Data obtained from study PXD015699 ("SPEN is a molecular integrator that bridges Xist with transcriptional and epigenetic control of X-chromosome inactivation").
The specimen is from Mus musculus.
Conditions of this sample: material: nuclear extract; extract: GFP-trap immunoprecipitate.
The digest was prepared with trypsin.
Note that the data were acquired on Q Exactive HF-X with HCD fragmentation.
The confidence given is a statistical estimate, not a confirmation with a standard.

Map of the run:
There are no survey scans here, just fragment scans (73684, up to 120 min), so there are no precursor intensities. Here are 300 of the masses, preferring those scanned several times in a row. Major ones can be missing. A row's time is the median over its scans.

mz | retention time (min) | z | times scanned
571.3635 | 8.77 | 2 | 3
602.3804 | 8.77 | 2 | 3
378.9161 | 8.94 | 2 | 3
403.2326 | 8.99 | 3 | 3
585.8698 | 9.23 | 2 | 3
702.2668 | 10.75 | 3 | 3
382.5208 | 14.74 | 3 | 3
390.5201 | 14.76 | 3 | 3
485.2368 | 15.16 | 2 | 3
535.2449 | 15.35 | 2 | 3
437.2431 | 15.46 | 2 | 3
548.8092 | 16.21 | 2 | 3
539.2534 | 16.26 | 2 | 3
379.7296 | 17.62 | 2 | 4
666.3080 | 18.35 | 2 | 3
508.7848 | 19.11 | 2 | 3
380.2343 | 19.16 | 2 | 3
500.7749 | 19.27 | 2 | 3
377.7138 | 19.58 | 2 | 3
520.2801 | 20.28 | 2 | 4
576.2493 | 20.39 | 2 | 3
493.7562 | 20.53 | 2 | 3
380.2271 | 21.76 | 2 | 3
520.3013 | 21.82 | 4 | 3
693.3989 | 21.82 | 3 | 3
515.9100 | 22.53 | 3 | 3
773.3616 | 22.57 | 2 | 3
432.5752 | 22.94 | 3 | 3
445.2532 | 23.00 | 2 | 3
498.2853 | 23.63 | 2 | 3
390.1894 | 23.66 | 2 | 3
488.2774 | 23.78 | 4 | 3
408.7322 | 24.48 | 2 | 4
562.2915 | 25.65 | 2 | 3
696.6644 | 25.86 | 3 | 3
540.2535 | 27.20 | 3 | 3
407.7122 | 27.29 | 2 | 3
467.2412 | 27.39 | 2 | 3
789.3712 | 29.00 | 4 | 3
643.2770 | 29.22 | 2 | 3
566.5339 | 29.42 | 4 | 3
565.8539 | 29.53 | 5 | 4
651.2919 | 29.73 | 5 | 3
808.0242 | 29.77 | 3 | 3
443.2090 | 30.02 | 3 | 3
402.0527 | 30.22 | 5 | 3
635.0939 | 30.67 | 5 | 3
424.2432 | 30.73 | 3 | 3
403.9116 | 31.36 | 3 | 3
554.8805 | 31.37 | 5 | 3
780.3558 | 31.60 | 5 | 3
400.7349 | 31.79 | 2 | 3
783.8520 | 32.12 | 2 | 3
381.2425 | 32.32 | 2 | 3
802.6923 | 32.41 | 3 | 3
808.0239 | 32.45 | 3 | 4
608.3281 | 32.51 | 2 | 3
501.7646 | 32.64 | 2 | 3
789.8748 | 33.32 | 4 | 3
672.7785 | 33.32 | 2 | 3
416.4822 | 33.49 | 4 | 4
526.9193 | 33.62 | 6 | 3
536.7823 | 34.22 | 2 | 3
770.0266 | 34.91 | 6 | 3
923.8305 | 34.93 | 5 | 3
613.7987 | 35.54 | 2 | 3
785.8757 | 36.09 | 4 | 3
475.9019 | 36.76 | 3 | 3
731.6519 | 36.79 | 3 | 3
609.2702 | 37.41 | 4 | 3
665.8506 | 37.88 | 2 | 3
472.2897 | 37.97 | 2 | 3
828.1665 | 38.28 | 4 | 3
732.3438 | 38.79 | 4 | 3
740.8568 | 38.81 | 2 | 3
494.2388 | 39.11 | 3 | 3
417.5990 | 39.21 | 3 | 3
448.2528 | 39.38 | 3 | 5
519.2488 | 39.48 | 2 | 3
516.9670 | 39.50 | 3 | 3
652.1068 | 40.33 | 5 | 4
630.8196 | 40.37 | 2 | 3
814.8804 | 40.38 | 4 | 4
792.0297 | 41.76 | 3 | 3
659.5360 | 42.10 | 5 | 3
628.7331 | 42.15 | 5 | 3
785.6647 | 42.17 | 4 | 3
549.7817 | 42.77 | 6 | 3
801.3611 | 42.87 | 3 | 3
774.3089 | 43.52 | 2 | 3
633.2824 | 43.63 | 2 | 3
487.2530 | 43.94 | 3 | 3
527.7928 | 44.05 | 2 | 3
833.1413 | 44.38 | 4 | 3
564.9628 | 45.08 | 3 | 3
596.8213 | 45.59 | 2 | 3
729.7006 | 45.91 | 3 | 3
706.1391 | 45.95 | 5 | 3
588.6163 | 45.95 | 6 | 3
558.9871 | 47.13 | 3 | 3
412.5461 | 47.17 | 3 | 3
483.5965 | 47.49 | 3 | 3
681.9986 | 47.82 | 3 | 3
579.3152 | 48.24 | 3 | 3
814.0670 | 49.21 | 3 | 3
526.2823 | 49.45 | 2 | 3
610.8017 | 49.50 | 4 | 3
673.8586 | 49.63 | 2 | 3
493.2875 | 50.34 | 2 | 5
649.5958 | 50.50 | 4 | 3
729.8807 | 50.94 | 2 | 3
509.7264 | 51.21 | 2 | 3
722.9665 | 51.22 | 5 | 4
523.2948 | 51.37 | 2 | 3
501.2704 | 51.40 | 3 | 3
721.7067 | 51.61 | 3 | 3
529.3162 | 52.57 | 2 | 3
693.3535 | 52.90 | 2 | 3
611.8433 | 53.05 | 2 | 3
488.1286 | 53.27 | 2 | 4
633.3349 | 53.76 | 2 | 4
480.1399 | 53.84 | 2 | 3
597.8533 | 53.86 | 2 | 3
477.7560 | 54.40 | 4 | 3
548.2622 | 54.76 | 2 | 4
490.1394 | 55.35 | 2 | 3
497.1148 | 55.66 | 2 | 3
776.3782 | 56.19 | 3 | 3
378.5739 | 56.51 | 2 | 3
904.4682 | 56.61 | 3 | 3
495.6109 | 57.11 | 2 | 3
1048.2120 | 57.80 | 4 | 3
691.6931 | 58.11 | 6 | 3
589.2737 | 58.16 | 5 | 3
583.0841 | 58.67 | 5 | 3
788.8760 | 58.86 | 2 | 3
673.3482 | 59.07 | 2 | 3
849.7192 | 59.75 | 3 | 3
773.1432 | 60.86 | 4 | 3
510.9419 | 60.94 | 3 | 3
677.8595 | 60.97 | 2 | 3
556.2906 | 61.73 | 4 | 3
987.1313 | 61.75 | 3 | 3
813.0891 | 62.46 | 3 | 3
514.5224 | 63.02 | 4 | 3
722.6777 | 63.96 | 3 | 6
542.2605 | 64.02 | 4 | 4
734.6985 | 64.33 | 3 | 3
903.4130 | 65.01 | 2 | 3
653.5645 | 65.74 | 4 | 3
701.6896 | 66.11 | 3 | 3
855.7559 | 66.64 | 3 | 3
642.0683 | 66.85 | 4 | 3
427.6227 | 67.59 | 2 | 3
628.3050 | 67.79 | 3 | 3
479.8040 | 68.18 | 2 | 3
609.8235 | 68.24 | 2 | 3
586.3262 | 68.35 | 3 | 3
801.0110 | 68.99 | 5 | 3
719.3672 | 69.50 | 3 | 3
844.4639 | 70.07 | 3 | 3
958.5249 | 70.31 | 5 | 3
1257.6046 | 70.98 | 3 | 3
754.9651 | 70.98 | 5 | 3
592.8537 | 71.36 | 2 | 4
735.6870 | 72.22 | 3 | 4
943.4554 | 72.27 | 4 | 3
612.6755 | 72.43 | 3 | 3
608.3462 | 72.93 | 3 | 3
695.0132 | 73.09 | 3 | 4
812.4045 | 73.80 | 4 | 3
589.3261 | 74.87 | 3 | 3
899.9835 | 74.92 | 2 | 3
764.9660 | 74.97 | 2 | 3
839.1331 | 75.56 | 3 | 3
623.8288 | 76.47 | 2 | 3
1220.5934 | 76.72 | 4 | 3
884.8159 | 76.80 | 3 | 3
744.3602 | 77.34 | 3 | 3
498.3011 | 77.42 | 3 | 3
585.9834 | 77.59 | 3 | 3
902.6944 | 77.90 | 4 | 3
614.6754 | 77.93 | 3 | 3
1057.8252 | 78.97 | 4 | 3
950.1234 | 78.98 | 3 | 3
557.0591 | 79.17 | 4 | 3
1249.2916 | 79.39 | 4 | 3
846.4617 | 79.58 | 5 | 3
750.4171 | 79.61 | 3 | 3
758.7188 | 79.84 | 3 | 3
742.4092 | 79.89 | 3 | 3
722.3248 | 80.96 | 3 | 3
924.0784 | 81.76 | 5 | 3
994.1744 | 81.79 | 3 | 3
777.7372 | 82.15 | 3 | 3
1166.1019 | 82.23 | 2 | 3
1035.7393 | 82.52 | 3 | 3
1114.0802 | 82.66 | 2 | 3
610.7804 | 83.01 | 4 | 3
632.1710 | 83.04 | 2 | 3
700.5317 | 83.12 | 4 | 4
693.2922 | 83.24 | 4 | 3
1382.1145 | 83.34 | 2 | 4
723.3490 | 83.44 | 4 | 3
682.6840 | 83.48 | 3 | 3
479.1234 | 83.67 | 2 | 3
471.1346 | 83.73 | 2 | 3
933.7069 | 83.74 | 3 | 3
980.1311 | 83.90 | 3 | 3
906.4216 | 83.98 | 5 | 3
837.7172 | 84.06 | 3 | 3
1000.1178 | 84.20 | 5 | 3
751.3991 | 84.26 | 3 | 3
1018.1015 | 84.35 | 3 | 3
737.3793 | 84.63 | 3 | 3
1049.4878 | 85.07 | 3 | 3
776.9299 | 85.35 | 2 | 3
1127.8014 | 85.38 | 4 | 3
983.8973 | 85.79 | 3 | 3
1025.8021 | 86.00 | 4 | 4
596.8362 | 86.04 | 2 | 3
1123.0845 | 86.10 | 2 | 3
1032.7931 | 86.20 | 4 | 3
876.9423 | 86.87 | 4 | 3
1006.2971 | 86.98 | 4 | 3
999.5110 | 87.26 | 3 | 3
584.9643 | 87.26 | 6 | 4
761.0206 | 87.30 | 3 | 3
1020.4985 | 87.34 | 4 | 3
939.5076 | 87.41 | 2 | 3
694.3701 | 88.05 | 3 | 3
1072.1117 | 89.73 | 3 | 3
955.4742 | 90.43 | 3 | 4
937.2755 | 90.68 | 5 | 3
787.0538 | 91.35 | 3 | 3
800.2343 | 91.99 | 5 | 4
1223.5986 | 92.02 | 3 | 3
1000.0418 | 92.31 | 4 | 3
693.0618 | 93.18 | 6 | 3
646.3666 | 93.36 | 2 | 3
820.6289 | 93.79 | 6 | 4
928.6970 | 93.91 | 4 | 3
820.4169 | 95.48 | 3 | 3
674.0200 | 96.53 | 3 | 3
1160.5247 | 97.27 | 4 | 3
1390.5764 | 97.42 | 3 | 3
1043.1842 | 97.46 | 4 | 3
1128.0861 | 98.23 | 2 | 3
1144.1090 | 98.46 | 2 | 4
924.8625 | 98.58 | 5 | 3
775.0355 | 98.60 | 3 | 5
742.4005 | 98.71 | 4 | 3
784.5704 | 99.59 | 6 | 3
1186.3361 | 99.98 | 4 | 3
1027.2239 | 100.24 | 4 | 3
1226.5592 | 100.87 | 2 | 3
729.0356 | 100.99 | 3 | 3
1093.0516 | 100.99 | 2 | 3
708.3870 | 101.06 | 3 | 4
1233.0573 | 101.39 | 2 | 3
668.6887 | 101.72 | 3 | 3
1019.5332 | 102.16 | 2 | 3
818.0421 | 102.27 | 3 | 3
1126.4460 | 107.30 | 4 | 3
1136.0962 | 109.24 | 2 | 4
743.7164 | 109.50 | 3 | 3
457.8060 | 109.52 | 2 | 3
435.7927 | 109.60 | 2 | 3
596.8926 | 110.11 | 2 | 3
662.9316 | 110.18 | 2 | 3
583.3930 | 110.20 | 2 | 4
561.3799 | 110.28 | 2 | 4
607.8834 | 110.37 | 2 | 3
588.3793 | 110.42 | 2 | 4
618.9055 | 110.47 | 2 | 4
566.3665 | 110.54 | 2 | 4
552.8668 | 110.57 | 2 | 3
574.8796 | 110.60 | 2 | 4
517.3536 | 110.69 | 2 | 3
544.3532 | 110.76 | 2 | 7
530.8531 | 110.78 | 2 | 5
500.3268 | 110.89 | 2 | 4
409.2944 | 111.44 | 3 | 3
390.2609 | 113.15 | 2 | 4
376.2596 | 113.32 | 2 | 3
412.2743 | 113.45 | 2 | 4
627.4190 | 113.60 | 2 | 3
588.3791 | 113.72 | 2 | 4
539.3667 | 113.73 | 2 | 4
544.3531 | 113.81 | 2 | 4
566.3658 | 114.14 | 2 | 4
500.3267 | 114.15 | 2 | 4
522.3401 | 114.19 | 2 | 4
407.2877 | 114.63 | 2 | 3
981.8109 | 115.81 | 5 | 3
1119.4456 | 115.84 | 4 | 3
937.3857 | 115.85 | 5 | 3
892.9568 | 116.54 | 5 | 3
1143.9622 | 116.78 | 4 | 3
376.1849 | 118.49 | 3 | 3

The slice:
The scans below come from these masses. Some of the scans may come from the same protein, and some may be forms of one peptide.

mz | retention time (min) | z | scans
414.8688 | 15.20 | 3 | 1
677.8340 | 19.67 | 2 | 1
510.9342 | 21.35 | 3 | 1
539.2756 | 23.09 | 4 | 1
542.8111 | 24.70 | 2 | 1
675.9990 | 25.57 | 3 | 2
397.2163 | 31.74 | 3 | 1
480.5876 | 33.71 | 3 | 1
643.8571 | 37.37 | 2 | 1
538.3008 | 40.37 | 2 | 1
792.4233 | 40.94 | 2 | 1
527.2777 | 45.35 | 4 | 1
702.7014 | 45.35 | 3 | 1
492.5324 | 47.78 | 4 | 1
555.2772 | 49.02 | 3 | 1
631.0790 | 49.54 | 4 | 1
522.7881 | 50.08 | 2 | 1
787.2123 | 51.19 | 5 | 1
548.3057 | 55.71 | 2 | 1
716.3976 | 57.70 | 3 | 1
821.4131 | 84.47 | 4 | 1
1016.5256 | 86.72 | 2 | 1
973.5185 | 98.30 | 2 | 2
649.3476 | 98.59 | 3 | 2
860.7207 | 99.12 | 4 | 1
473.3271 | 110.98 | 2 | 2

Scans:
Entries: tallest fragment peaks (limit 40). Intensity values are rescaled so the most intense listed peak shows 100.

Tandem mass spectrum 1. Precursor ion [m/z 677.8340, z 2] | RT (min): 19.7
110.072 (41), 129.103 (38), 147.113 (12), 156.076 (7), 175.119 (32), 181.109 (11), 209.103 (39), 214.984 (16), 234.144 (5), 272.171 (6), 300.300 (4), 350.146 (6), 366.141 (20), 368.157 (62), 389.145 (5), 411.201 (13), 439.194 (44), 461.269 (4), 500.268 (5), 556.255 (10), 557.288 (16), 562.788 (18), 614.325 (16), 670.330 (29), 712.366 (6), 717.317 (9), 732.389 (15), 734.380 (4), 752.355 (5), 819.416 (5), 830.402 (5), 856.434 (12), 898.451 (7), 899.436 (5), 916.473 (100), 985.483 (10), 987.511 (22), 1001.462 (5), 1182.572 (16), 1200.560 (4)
Interpreted peaks: y1 (147.11) | y5 (461.27) | y8 (732.39) | y9 (819.42) | y10 (916.47) | y11 (987.51) | y12^2 (562.79) | b3 (368.16) | b4 (439.19) | y1-H2O (129.10) | b3-H2O (350.15) | a4 (411.20) | int(HA-CO) (181.11) | int(HA) (209.10) | imm(H) (110.07)
Proposed sequence: TEHAPSPSSGGTVK
Confidence: 0.99

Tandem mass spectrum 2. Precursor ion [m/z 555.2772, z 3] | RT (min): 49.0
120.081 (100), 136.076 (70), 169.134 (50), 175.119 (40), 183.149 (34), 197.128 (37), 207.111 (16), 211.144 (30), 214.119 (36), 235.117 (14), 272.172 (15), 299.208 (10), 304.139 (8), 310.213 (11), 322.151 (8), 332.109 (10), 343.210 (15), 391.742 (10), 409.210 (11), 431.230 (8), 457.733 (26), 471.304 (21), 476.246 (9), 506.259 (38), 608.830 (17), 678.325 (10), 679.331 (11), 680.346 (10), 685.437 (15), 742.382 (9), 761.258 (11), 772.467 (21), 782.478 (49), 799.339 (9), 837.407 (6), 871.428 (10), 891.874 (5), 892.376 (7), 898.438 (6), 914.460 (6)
Interpreted peaks: y1 (175.12) | y2 (272.17) | y3 (343.21) | y4 (471.30) | y6 (685.44) | y7 (772.47) | y11^2 (608.83) | b7-H2O (761.26)
Proposed sequence: QMGMTDDLSTIKAPR
Confidence: 0.99

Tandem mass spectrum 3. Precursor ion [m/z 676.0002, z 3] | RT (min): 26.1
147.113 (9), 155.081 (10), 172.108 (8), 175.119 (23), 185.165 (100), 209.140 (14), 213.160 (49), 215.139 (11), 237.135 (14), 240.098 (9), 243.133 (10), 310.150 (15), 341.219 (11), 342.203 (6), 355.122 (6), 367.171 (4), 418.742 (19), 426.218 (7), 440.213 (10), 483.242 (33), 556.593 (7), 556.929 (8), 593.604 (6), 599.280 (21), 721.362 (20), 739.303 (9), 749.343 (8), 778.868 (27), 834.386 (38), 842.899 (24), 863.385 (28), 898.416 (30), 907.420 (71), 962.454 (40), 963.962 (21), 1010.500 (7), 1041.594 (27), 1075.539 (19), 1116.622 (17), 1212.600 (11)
Interpreted peaks: y1 (175.12) | y3 (426.22) | y4 (483.24) | y6 (749.34) | y7 (863.39) | y8 (962.45) | y9 (1075.54) | y10 (1212.60) | y12^2 (721.36) | y13^2 (778.87) | y14^2 (842.90) | y15^2 (907.42) | y16^2 (963.96) | b2 (213.16) | b3 (342.20) | y14-NH3^2 (834.39) | y15-H2O^2 (898.42) | a2 (185.17) | int(LE-CO) (215.14) | int(LE) (243.13) | int(TQH) (367.17)
Proposed sequence: VLEQDTQHIVNEHGHNR
Confidence: 0.99

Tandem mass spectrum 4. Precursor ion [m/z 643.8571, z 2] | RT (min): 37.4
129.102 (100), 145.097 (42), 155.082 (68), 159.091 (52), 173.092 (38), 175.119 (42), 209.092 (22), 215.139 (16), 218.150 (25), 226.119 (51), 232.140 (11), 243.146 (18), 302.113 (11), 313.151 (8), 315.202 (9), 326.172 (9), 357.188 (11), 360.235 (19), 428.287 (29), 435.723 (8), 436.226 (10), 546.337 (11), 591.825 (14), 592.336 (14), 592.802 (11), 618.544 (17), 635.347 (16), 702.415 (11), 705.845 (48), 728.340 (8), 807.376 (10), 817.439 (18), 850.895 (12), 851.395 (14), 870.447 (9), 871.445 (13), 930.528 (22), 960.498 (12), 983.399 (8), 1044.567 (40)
Interpreted peaks: y1 (175.12) | y6 (702.42) | y7 (817.44) | y8 (930.53) | y9 (1044.57) | b2 (243.15) | b3 (357.19) | b2-NH3 (226.12) | parent-NH3^2 (635.35)
Proposed sequence: NKNLDEVLVSR
Confidence: 0.99

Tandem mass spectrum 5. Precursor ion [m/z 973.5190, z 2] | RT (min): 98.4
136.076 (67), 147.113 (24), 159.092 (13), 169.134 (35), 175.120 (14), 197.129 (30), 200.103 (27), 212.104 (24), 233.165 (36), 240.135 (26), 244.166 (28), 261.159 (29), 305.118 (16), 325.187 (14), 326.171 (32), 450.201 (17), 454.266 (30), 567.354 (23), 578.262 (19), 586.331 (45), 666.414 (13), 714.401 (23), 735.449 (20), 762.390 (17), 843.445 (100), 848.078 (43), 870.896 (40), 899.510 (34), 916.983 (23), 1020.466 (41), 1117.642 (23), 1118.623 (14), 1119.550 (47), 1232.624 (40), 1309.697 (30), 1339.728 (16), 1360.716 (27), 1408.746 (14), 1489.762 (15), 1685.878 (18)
Interpreted peaks: y1 (147.11) | y4 (450.20) | y5 (578.26) | y7 (762.39) | y9 (1020.47) | y10 (1119.55) | y11 (1232.62) | y12 (1360.72) | y13 (1489.76) | y15 (1685.88) | y15^2 (843.45) | y16^2 (916.98) | b2 (261.16) | b5 (586.33) | a2 (233.17) | int(PV-CO) (169.13) | int(PV) (197.13) | int(PVE) (326.17) | int(PVEK) (454.27) | int(PVEKL) (567.35)
Proposed sequence: IFPVEKLVEEAIQCAEK
Confidence: 0.99

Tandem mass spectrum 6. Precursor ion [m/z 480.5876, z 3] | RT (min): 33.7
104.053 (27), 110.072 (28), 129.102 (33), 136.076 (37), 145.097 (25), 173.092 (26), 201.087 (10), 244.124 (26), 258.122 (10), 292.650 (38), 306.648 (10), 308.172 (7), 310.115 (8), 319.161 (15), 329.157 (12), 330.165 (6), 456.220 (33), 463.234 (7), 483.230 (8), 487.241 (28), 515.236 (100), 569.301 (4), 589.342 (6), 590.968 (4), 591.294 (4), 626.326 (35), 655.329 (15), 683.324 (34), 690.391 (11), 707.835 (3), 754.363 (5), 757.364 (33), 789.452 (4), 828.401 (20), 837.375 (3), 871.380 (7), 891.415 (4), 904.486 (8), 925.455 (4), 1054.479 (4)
Interpreted peaks: y5 (589.34) | y6 (690.39) | y7 (789.45) | y8 (904.49) | y1-H2O (129.10) | imm(Y) (136.08)
Proposed sequence: TGYTLDVTTGQRK
Confidence: 0.85
Likely also present: RDGWPAMGIHGDK (3+, m/z 480.57): y3 (319.16) | b3 (329.16) | y4 (456.22) | b4 (515.24) | y5 (569.30) | y6 (626.33) | b6 (683.32) | y7 (757.36) | y8 (828.40) | y9 (925.46)

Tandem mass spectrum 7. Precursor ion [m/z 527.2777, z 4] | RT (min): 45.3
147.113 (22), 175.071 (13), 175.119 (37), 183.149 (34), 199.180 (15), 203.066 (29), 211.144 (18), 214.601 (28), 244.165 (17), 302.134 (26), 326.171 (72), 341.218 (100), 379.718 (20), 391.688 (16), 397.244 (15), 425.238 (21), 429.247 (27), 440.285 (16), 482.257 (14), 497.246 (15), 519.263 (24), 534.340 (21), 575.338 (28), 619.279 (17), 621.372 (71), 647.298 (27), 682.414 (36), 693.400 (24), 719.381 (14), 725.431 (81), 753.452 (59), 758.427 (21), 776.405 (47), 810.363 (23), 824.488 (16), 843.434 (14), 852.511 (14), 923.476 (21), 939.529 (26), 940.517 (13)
Interpreted peaks: y1 (147.11) | y4 (429.25) | y7 (725.43) | y8 (824.49) | y9 (939.53) | y11^2 (575.34) | b6 (647.30) | b7 (810.36) | int(PLD) (326.17) | int(PLDV) (425.24)
Proposed sequence: TSDKNTYFPLDVPAKGPQK
Confidence: 0.90
Likely also present: SDVALEVPPK (2+, m/z 527.79): b2 (203.07) | y2 (244.17) | b3 (302.13) | y3 (341.22) | y4 (440.29) | y6 (682.41) | y7 (753.45)

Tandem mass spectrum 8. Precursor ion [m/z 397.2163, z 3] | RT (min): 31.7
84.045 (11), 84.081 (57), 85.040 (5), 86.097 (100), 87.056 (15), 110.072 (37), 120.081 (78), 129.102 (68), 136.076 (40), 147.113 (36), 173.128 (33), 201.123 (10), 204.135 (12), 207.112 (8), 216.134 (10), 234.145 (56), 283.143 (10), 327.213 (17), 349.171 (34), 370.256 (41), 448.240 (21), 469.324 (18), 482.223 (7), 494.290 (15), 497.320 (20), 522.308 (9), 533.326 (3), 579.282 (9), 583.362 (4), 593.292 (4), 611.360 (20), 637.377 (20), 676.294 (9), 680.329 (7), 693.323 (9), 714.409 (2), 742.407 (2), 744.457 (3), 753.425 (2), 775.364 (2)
Interpreted peaks: y1 (147.11) | y2 (234.15) | y3 (349.17) | y4 (448.24) | y5 (579.28) | y6 (693.32) | b3 (327.21) | b5 (497.32) | b6 (611.36) | b7 (742.41) | y1-H2O (129.10) | y2-H2O (216.13) | y6-NH3 (676.29) | y7-NH3 (775.36) | a5 (469.32) | a7 (714.41) | imm(K-NH3) (84.08) | imm(L/I) (86.10) | imm(N) (87.06)
Proposed sequence: RGLAVNMVDSK
Confidence: 0.99

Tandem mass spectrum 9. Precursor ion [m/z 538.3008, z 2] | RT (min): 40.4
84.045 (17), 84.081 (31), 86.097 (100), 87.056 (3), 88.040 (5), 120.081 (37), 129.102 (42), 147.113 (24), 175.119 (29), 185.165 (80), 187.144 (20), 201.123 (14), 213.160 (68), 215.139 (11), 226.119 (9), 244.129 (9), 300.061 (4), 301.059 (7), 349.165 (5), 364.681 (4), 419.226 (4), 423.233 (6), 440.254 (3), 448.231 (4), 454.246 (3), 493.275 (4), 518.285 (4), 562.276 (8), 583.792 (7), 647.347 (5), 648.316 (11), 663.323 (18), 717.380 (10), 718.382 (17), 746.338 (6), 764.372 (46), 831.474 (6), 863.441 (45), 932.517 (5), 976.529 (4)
Interpreted peaks: y1 (175.12) | y3 (349.17) | y4 (448.23) | y5 (562.28) | y6 (663.32) | y7 (764.37) | y8 (863.44) | y9 (976.53) | b2 (213.16) | a2 (185.17) | int(VT) (201.12) | imm(L/I) (86.10) | imm(N) (87.06)
Proposed sequence: VLVTTNVCAR
Confidence: 0.99

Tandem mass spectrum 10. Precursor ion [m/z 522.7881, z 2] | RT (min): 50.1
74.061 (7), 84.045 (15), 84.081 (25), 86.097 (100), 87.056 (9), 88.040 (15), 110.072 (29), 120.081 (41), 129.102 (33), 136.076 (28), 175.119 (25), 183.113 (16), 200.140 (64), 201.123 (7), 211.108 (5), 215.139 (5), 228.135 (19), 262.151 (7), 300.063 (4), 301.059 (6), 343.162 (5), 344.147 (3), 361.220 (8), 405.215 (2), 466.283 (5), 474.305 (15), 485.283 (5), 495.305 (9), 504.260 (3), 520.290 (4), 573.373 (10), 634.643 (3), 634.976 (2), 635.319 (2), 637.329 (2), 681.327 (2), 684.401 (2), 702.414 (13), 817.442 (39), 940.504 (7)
Compared with scan 4, the neutral mass is about 242.14 Da lighter. Shared peaks include that scan's y1, y6 and y7.
Interpreted peaks: y1 (175.12) | y2 (262.15) | y3 (361.22) | y4 (474.31) | y5 (573.37) | y6 (702.41) | y7 (817.44) | b2 (228.14) | b3 (343.16) | y6-H2O (684.40) | b2-NH3 (211.11) | a1 (87.06) | a2 (200.14) | int(DEV) (344.15) | imm(E-H2O) (84.05) | imm(L/I) (86.10) | imm(D) (88.04)
Proposed sequence: NLDEVLVSR
Confidence: 0.99

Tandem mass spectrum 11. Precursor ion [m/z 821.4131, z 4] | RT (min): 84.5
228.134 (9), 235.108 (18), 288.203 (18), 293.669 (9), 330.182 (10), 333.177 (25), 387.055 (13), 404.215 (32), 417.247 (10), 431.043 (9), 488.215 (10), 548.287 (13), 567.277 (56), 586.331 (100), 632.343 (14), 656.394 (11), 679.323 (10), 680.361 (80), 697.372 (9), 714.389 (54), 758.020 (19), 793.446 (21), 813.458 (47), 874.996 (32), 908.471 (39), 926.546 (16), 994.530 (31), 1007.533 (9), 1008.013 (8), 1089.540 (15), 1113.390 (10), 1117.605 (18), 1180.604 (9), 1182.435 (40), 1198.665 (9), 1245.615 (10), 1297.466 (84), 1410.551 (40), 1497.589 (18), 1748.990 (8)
Interpreted peaks: y3 (333.18) | y4 (404.22) | y5 (567.28) | y6 (680.36) | y7 (793.45) | y8 (908.47) | b13^2 (656.39) | b22^3 (714.39) | b25^2 (1245.62) | int(LGG) (228.13)
Proposed sequence: VKKPVIAAVNGYALGGGCE(-h2o)LAM(ox)MCDIIYAGEK
Confidence: 0.25
Other candidates: VKKPVIAAVNGYALGGGCE(-h2o)LAMM(ox)CDIIYAGEK (0.10)
The fragments leave the site open.

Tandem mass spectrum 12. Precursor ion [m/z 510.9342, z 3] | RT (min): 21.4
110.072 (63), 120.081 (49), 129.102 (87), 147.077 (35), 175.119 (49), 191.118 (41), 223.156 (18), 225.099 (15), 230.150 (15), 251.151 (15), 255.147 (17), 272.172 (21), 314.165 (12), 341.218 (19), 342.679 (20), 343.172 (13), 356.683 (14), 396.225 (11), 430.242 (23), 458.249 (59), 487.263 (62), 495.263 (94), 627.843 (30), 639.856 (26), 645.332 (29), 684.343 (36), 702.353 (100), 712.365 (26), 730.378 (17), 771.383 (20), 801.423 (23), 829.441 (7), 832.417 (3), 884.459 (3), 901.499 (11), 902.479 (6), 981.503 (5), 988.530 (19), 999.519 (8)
Interpreted peaks: y1 (175.12) | y2 (272.17) | y4 (430.24) | y5 (487.26) | y7 (645.33) | y8 (702.35) | y9 (801.42) | y11 (999.52) | b7 (730.38) | b8 (829.44) | y2-NH3 (255.15) | y7-H2O^2 (314.17) | y8-H2O (684.34) | y8-H2O^2 (342.68) | y10-H2O (884.46) | y11-H2O (981.50) | b7-H2O (712.37) | b7-H2O^2 (356.68) | a2 (147.08) | int(TK) (230.15)
Proposed sequence: SSTKQPTVGGTGSAPR
Confidence: 0.99

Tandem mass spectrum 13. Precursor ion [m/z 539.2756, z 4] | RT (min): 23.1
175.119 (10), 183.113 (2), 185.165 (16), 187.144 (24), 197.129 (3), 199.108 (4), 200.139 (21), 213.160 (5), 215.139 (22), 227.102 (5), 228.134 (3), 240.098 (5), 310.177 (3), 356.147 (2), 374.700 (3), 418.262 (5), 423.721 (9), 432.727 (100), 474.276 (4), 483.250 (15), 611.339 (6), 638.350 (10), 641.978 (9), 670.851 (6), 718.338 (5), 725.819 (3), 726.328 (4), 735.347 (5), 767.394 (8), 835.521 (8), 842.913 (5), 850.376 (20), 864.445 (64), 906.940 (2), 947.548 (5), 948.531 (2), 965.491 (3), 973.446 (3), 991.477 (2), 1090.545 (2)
Against scan 3, this peptide measures about 128.09 Da heavier. Recurring here: that scan's b2. Moved by the same mass, divided by the ion's charge: that scan's y4 to 611.34 (y5 here), y7 to 991.48 (y8 here), y8 to 1090.55 (y9 here), y13^2 to 842.91 (y14^2 here), y14^2 to 906.94 (y15^2 here).
Interpreted peaks: y5 (611.34) | y6^2 (374.70) | y8 (991.48) | y9 (1090.55) | y11^2 (670.85) | y14^2 (842.91) | y15^2 (906.94) | b2 (213.16) | a2 (185.17)
Proposed sequence: VLEQDTQHIVNEHGHNRK
Confidence: 0.90
Likely also present: ITPEEAKYK (2+, m/z 539.79): b2 (215.14) | y2 (310.18) | y5 (638.35) | y6 (767.39) | y7 (864.45) | y8 (965.49)

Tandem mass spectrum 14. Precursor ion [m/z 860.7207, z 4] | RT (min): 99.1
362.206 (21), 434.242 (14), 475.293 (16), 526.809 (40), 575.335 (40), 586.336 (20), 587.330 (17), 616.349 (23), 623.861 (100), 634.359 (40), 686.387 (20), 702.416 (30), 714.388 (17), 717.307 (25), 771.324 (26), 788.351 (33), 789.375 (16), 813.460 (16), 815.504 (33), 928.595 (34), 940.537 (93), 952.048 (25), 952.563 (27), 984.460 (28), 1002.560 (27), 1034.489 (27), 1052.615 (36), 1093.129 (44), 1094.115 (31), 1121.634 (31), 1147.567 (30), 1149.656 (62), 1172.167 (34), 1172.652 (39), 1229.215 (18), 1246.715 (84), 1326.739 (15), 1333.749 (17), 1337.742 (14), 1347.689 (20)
Interpreted peaks: y3 (362.21) | y4 (475.29) | y6 (702.42) | y7 (815.50) | y8 (928.60) | y17^2 (952.05) | y20^2 (1093.13) | y21^2 (1121.63) | y22^2 (1172.17) | y25^2 (1326.74) | b7 (717.31) | b8 (788.35) | b10 (984.46) | b8-NH3 (771.32)
Proposed sequence: SQSNSNVAPVITGPGQPLNHSELAILLNLLQSK
Confidence: 0.90

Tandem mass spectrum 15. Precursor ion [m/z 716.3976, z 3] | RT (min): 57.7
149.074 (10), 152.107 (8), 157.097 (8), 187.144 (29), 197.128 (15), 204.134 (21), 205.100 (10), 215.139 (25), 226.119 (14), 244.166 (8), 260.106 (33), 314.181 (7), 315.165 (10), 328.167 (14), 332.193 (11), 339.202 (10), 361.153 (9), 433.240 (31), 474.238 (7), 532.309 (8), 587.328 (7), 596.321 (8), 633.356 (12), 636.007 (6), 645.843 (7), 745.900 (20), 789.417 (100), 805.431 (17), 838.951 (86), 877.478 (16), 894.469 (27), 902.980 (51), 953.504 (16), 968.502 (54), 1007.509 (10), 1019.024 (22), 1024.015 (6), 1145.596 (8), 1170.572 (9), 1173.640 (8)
Interpreted peaks: y7 (805.43) | y9 (1007.51) | y10 (1170.57) | y17^2 (953.50) | y17^3 (636.01) | y3-H2O^2 (157.10)
Proposed sequence: LKPQLLQGVYAMGFNRPSK
Confidence: 0.60

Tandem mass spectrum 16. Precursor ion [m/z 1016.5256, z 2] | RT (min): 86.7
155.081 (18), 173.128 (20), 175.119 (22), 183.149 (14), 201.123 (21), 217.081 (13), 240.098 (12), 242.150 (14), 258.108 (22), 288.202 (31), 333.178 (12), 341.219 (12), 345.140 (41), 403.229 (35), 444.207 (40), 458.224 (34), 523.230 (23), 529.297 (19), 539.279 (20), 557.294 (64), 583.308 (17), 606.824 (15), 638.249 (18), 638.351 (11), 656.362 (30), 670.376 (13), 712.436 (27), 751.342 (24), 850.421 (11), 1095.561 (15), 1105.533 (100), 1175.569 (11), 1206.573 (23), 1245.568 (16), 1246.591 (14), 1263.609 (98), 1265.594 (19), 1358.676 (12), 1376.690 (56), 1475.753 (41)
Interpreted peaks: y4 (523.23) | y5 (638.25) | y6 (751.34) | y7 (850.42) | y10 (1105.53) | y11 (1206.57) | y12 (1263.61) | y13 (1376.69) | y14 (1475.75) | b4 (444.21) | b5 (557.29) | b6 (656.36) | y12-NH3 (1246.59) | y13-H2O (1358.68) | b5-H2O (539.28) | b6-H2O (638.35) | a5 (529.30) | int(PG) (155.08) | int(TV-CO) (173.13) | int(TV) (201.12) | int(SE) (217.08) | int(EQ-H2O) (240.10) | int(QI) (242.15) | int(EQ) (258.11) | int(QIV) (341.22) | int(SEQ) (345.14) | int(SEQI) (458.22) | int(PGTVLD) (583.31)
Proposed sequence: VSEQIVIGTPGTVLDWCSK
Confidence: 0.99

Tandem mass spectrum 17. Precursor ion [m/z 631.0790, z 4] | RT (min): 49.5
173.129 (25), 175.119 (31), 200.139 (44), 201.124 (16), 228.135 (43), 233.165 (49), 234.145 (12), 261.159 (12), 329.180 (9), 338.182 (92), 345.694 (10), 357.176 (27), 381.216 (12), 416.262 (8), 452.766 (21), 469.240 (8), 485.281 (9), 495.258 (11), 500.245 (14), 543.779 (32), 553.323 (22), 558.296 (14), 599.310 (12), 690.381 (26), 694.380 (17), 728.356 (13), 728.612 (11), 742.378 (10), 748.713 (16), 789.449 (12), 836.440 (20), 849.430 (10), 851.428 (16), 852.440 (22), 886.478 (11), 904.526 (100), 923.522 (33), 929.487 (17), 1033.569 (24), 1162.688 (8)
Interpreted peaks: y1 (175.12) | y3 (416.26) | y4 (553.32) | y5 (690.38) | y5^2 (345.69) | y6 (789.45) | y9 (1162.69) | y13^2 (836.44) | y15^2 (929.49) | b2 (261.16) | a2 (233.17)
Proposed sequence: FLQSSTSVENHEFLLVHHLQR
Confidence: 0.90

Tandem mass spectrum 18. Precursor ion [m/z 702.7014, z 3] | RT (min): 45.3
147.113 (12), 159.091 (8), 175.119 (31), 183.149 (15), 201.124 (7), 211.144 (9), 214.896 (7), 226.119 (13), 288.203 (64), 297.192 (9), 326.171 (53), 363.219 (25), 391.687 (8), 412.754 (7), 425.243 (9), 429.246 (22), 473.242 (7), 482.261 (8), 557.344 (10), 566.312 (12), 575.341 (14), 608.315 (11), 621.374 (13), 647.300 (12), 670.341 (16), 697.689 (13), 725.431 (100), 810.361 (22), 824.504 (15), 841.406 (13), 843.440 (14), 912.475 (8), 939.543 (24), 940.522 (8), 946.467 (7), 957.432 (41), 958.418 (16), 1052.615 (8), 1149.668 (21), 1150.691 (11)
Same neutral mass as scan 7, at another charge and at about the same time. Shared peaks include scan 7's b6, b7, y1, y4, y7, y8 and y11^2.
Interpreted peaks: y1 (147.11) | y4 (429.25) | y5 (557.34) | y7 (725.43) | y7^2 (363.22) | y8 (824.50) | y8^2 (412.75) | y10 (1052.62) | y11 (1149.67) | y11^2 (575.34) | b6 (647.30) | b7 (810.36) | b8 (957.43) | int(PL-CO) (183.15) | int(PL) (211.14) | int(PQ) (226.12) | int(PAK) (297.19) | int(PLD) (326.17) | int(PLDV) (425.24) | int(FPLD) (473.24)
Proposed sequence: TSDKNTYFPLDVPAKGPQK
Confidence: 0.99

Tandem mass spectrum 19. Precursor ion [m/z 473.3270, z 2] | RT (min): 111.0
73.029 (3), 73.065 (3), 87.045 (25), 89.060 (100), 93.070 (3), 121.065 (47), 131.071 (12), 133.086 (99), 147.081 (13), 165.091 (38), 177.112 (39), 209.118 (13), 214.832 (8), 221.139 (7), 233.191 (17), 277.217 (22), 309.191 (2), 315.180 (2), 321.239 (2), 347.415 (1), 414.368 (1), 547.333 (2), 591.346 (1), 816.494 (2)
Interpreted peaks: none made
Proposed sequence: no confident match

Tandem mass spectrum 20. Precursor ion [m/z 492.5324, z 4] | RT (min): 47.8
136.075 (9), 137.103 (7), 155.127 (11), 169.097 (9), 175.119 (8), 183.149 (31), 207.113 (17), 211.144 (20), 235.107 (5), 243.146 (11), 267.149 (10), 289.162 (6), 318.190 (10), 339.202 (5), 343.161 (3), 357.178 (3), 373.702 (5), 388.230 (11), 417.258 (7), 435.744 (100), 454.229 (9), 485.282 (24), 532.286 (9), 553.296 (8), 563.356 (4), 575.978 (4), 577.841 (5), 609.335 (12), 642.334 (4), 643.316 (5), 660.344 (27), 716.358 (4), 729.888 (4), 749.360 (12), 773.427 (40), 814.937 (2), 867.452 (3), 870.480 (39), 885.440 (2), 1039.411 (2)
Interpreted peaks: y1 (175.12) | y5 (609.34) | y6^2 (373.70) | y13^2 (729.89) | y15^2 (814.94) | y16^3 (575.98) | imm(Y) (136.08)
Proposed sequence: KIPAVGGKELDLHGLYTR
Confidence: 0.90

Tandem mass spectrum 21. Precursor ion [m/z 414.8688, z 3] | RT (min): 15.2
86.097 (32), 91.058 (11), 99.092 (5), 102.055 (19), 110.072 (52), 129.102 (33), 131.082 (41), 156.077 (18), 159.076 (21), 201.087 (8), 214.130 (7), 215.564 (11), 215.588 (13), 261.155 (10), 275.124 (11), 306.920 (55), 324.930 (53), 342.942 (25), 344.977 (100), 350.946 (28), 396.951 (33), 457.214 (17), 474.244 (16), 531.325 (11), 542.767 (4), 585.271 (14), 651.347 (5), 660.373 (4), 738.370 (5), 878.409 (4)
Interpreted peaks: y6 (651.35) | y7 (738.37) | y11^2 (542.77) | b2 (159.08) | y1-H2O (129.10) | a2 (131.08)
Proposed sequence: SASATSSSSSSRK
Confidence: 0.90

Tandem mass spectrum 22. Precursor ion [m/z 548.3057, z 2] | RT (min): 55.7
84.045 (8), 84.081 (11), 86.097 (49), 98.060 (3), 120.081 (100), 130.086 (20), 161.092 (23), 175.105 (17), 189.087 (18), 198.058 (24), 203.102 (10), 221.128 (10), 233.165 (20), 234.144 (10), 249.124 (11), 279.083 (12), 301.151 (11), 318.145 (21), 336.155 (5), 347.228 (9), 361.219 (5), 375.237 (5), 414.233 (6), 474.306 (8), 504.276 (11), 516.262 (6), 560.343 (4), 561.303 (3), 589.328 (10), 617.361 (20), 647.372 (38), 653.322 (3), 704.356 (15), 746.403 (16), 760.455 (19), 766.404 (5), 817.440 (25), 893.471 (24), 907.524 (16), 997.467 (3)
Interpreted peaks: y2 (234.14) | y3 (347.23) | y5 (560.34) | y6 (647.37) | y7 (760.46) | y8 (907.52) | b2 (189.09) | b3 (336.16) | y1-NH3 (130.09) | b3-H2O (318.15) | a2 (161.09) | int(TF-CO) (221.13) | int(TF) (249.12) | int(SNV) (301.15) | int(ISNV) (414.23) | imm(K-NH3) (84.08) | imm(L/I) (86.10) | imm(F) (120.08)
Proposed sequence: STFISNVLSK
Confidence: 0.99
Likely also present: MM(ox)LDDIVSR (2+, m/z 548.26): b2 (279.08) | y3 (361.22) | y4 (474.31) | y5 (589.33) | y6 (704.36) | y7 (817.44)

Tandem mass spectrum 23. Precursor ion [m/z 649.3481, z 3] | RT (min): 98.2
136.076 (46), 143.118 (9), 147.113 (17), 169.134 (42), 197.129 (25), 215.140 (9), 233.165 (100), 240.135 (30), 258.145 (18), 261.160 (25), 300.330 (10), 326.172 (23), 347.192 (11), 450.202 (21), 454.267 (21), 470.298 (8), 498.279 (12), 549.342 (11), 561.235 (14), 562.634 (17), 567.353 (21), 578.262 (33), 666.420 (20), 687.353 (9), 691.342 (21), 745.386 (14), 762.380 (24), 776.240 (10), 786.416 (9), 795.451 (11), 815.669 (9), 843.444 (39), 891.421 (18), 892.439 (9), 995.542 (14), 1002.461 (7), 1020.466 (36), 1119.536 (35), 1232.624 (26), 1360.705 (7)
The same neutral mass as scan 5, at another charge and at about the same time. Shared peaks include that scan's y4, y5, y7, y9, y10, y11, y12 and y15^2.
Interpreted peaks: y1 (147.11) | y3 (347.19) | y4 (450.20) | y5 (578.26) | y6 (691.34) | y7 (762.38) | y8 (891.42) | y9 (1020.47) | y10 (1119.54) | y11 (1232.62) | y12 (1360.71) | y13^2 (745.39) | y15^2 (843.44) | y15^3 (562.63) | b2 (261.16) | y2-H2O (258.15) | y5-NH3 (561.24) | y9-H2O (1002.46) | a2 (233.17) | int(PV-CO) (169.13) | int(PV) (197.13) | int(PVE) (326.17) | int(PVEK) (454.27) | int(VEKL) (470.30) | int(PVEKL) (567.35) | int(PVEKLV) (666.42)
Proposed sequence: IFPVEKLVEEAIQCAEK
Confidence: 0.99

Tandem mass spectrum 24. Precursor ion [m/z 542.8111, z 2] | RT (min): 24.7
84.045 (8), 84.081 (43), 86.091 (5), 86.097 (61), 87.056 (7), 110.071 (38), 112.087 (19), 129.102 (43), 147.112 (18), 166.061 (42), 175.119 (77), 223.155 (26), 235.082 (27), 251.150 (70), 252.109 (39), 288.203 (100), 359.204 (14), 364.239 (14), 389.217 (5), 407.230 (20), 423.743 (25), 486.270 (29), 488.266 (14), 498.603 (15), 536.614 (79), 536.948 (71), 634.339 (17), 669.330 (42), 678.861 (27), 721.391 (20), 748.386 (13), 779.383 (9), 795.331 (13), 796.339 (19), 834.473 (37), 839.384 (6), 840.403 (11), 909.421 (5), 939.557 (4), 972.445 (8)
Interpreted peaks: y1 (147.11) | y3 (407.23) | y6 (721.39) | y7 (834.47) | y8^2 (486.27) | b2 (251.15) | b3 (364.24) | y1-H2O (129.10) | y3-H2O (389.22) | a2 (223.16) | imm(E-H2O) (84.05) | imm(K-NH3) (84.08) | imm(L/I) (86.10) | imm(H) (110.07)
Proposed sequence: IHIGEKPYK
Confidence: 0.95

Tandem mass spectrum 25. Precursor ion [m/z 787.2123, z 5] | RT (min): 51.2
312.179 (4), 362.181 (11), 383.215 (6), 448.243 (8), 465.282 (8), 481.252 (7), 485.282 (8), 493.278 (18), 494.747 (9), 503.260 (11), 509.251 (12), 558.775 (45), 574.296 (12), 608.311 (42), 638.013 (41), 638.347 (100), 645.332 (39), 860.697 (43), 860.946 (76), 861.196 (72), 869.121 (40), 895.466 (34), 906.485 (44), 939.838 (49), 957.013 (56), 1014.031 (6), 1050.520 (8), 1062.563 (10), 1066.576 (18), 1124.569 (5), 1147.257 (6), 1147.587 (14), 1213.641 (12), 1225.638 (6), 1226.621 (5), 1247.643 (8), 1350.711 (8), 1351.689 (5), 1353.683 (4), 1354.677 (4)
Interpreted peaks: y6 (574.30) | y7 (645.33) | y9 (895.47) | y9^2 (448.24) | y12 (1225.64) | y13 (1353.68) | y25^3 (906.49) | y32^3 (1147.26) | b4 (493.28) | b9^2 (494.75) | b10^2 (558.78) | b11^2 (608.31) | y25-NH3^2 (1350.71) | a4 (465.28) | y32^3 M+1 (1147.59) | y13 M+1 (1354.68)
Proposed sequence: LIEHPSSSHQVLSEIRPQAIEQVQTQTHIASGPASR
Confidence: 0.90

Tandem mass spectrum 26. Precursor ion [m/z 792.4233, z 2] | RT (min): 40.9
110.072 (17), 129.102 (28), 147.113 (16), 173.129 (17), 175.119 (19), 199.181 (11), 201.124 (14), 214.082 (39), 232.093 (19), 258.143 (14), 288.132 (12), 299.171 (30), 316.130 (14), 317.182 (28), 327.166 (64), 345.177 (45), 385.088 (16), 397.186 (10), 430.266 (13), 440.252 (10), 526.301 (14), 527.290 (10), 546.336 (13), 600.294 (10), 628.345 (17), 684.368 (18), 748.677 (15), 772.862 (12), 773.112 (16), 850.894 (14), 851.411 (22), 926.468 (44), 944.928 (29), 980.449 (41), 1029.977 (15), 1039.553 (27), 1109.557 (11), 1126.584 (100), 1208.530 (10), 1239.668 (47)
Interpreted peaks: y1 (147.11) | y4 (526.30) | y6 (684.37) | y8 (926.47) | y9 (1039.55) | y10 (1126.58) | y11 (1239.67) | b3 (232.09) | b4 (345.18) | y1-H2O (129.10) | y2-H2O (258.14) | y10-NH3 (1109.56) | b3-H2O (214.08) | b4-H2O (327.17) | b5-H2O (440.25) | a4 (317.18) | int(SI-CO) (173.13) | int(SI) (201.12) | imm(H) (110.07)
Proposed sequence: GSSIISLNQGTHIEK
Confidence: 0.99

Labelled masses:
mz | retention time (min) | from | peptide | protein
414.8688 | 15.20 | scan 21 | SASATSSSSSSRK | Cdk13
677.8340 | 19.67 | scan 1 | TEHAPSPSSGGTVK | Cdk13
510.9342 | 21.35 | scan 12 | SSTKQPTVGGTGSAPR | Arid2
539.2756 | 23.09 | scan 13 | VLEQDTQHIVNEHGHNRK | Rex2
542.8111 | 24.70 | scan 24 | IHIGEKPYK | Rex2 (or a close relative)
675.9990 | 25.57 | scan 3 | VLEQDTQHIVNEHGHNR | Rex2
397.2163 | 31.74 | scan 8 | RGLAVNMVDSK | Ddx19a
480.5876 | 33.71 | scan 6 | TGYTLDVTTGQRK | Syncrip
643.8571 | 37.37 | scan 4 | NKNLDEVLVSR | Rex2
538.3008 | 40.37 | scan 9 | VLVTTNVCAR | Ddx19a
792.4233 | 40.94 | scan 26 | GSSIISLNQGTHIEK | Rex2
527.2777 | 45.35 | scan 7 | TSDKNTYFPLDVPAKGPQK | Ahctf1
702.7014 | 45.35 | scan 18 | TSDKNTYFPLDVPAKGPQK | Ahctf1
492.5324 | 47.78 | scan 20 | KIPAVGGKELDLHGLYTR | Arid2
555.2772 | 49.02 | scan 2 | QMGMTDDLSTIKAPR | Cdk13
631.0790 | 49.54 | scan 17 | FLQSSTSVENHEFLLVHHLQR | Ahctf1
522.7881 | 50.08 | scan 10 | NLDEVLVSR | Rex2
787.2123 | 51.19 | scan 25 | LIEHPSSSHQVLSEIRPQAIEQVQTQTHIASGPASR | Arid2
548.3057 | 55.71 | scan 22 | STFISNVLSK | Ahctf1
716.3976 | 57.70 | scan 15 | LKPQLLQGVYAMGFNRPSK (uncertain) | Ddx19a, if the peptide is right
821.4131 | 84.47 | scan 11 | VKKPVIAAVNGYALGGGCE(-h2o)LAM(ox)MCDIIYAGEK (only a guess) | Echs1, if the peptide is right
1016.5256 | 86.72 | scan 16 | VSEQIVIGTPGTVLDWCSK | Ddx19a
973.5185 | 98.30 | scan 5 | IFPVEKLVEEAIQCAEK | Echs1
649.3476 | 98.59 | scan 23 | IFPVEKLVEEAIQCAEK | Echs1
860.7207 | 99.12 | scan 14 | SQSNSNVAPVITGPGQPLNHSELAILLNLLQSK | Cdk13
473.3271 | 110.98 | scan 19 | not assigned | -

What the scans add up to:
- Scans 1, 2, 14 and 21: 4 peptides of Cyclin-dependent kinase 13 (Cdk13, Q69ZA1). These scans cover residues 260-272, 521-534, 1030-1044 and 1070-1102 of its 1511 residues.
- Scans 3, 4, 10, 13, 24 and 26: 6 peptides of Reduced expression 2 (Rex2, A2AWF2). These scans cover residues 81-98, 156-170, 176-186 and 524-532 of its 685 residues. 1 of the peptides could also come from a close relative.
- Scans 7, 17, 18 and 22: 3 peptides of Protein ELYS (Ahctf1, Q8CJF7). These scans cover residues 941-961, 1052-1061 and 1277-1295 of its 2243 residues.
- Scans 8, 9 and 16: 3 peptides of ATP-dependent RNA helicase DDX19A (Ddx19a, Q61655). These scans cover residues 208-226, 385-394 and 435-445 of its 478 residues. Scan 15 may belong here too.
- Scans 12, 20 and 25: 3 peptides of AT-rich interactive domain-containing protein 2 (Arid2, E9Q7E2). These scans cover residues 36-53, 467-502 and 1707-1722 of its 1828 residues.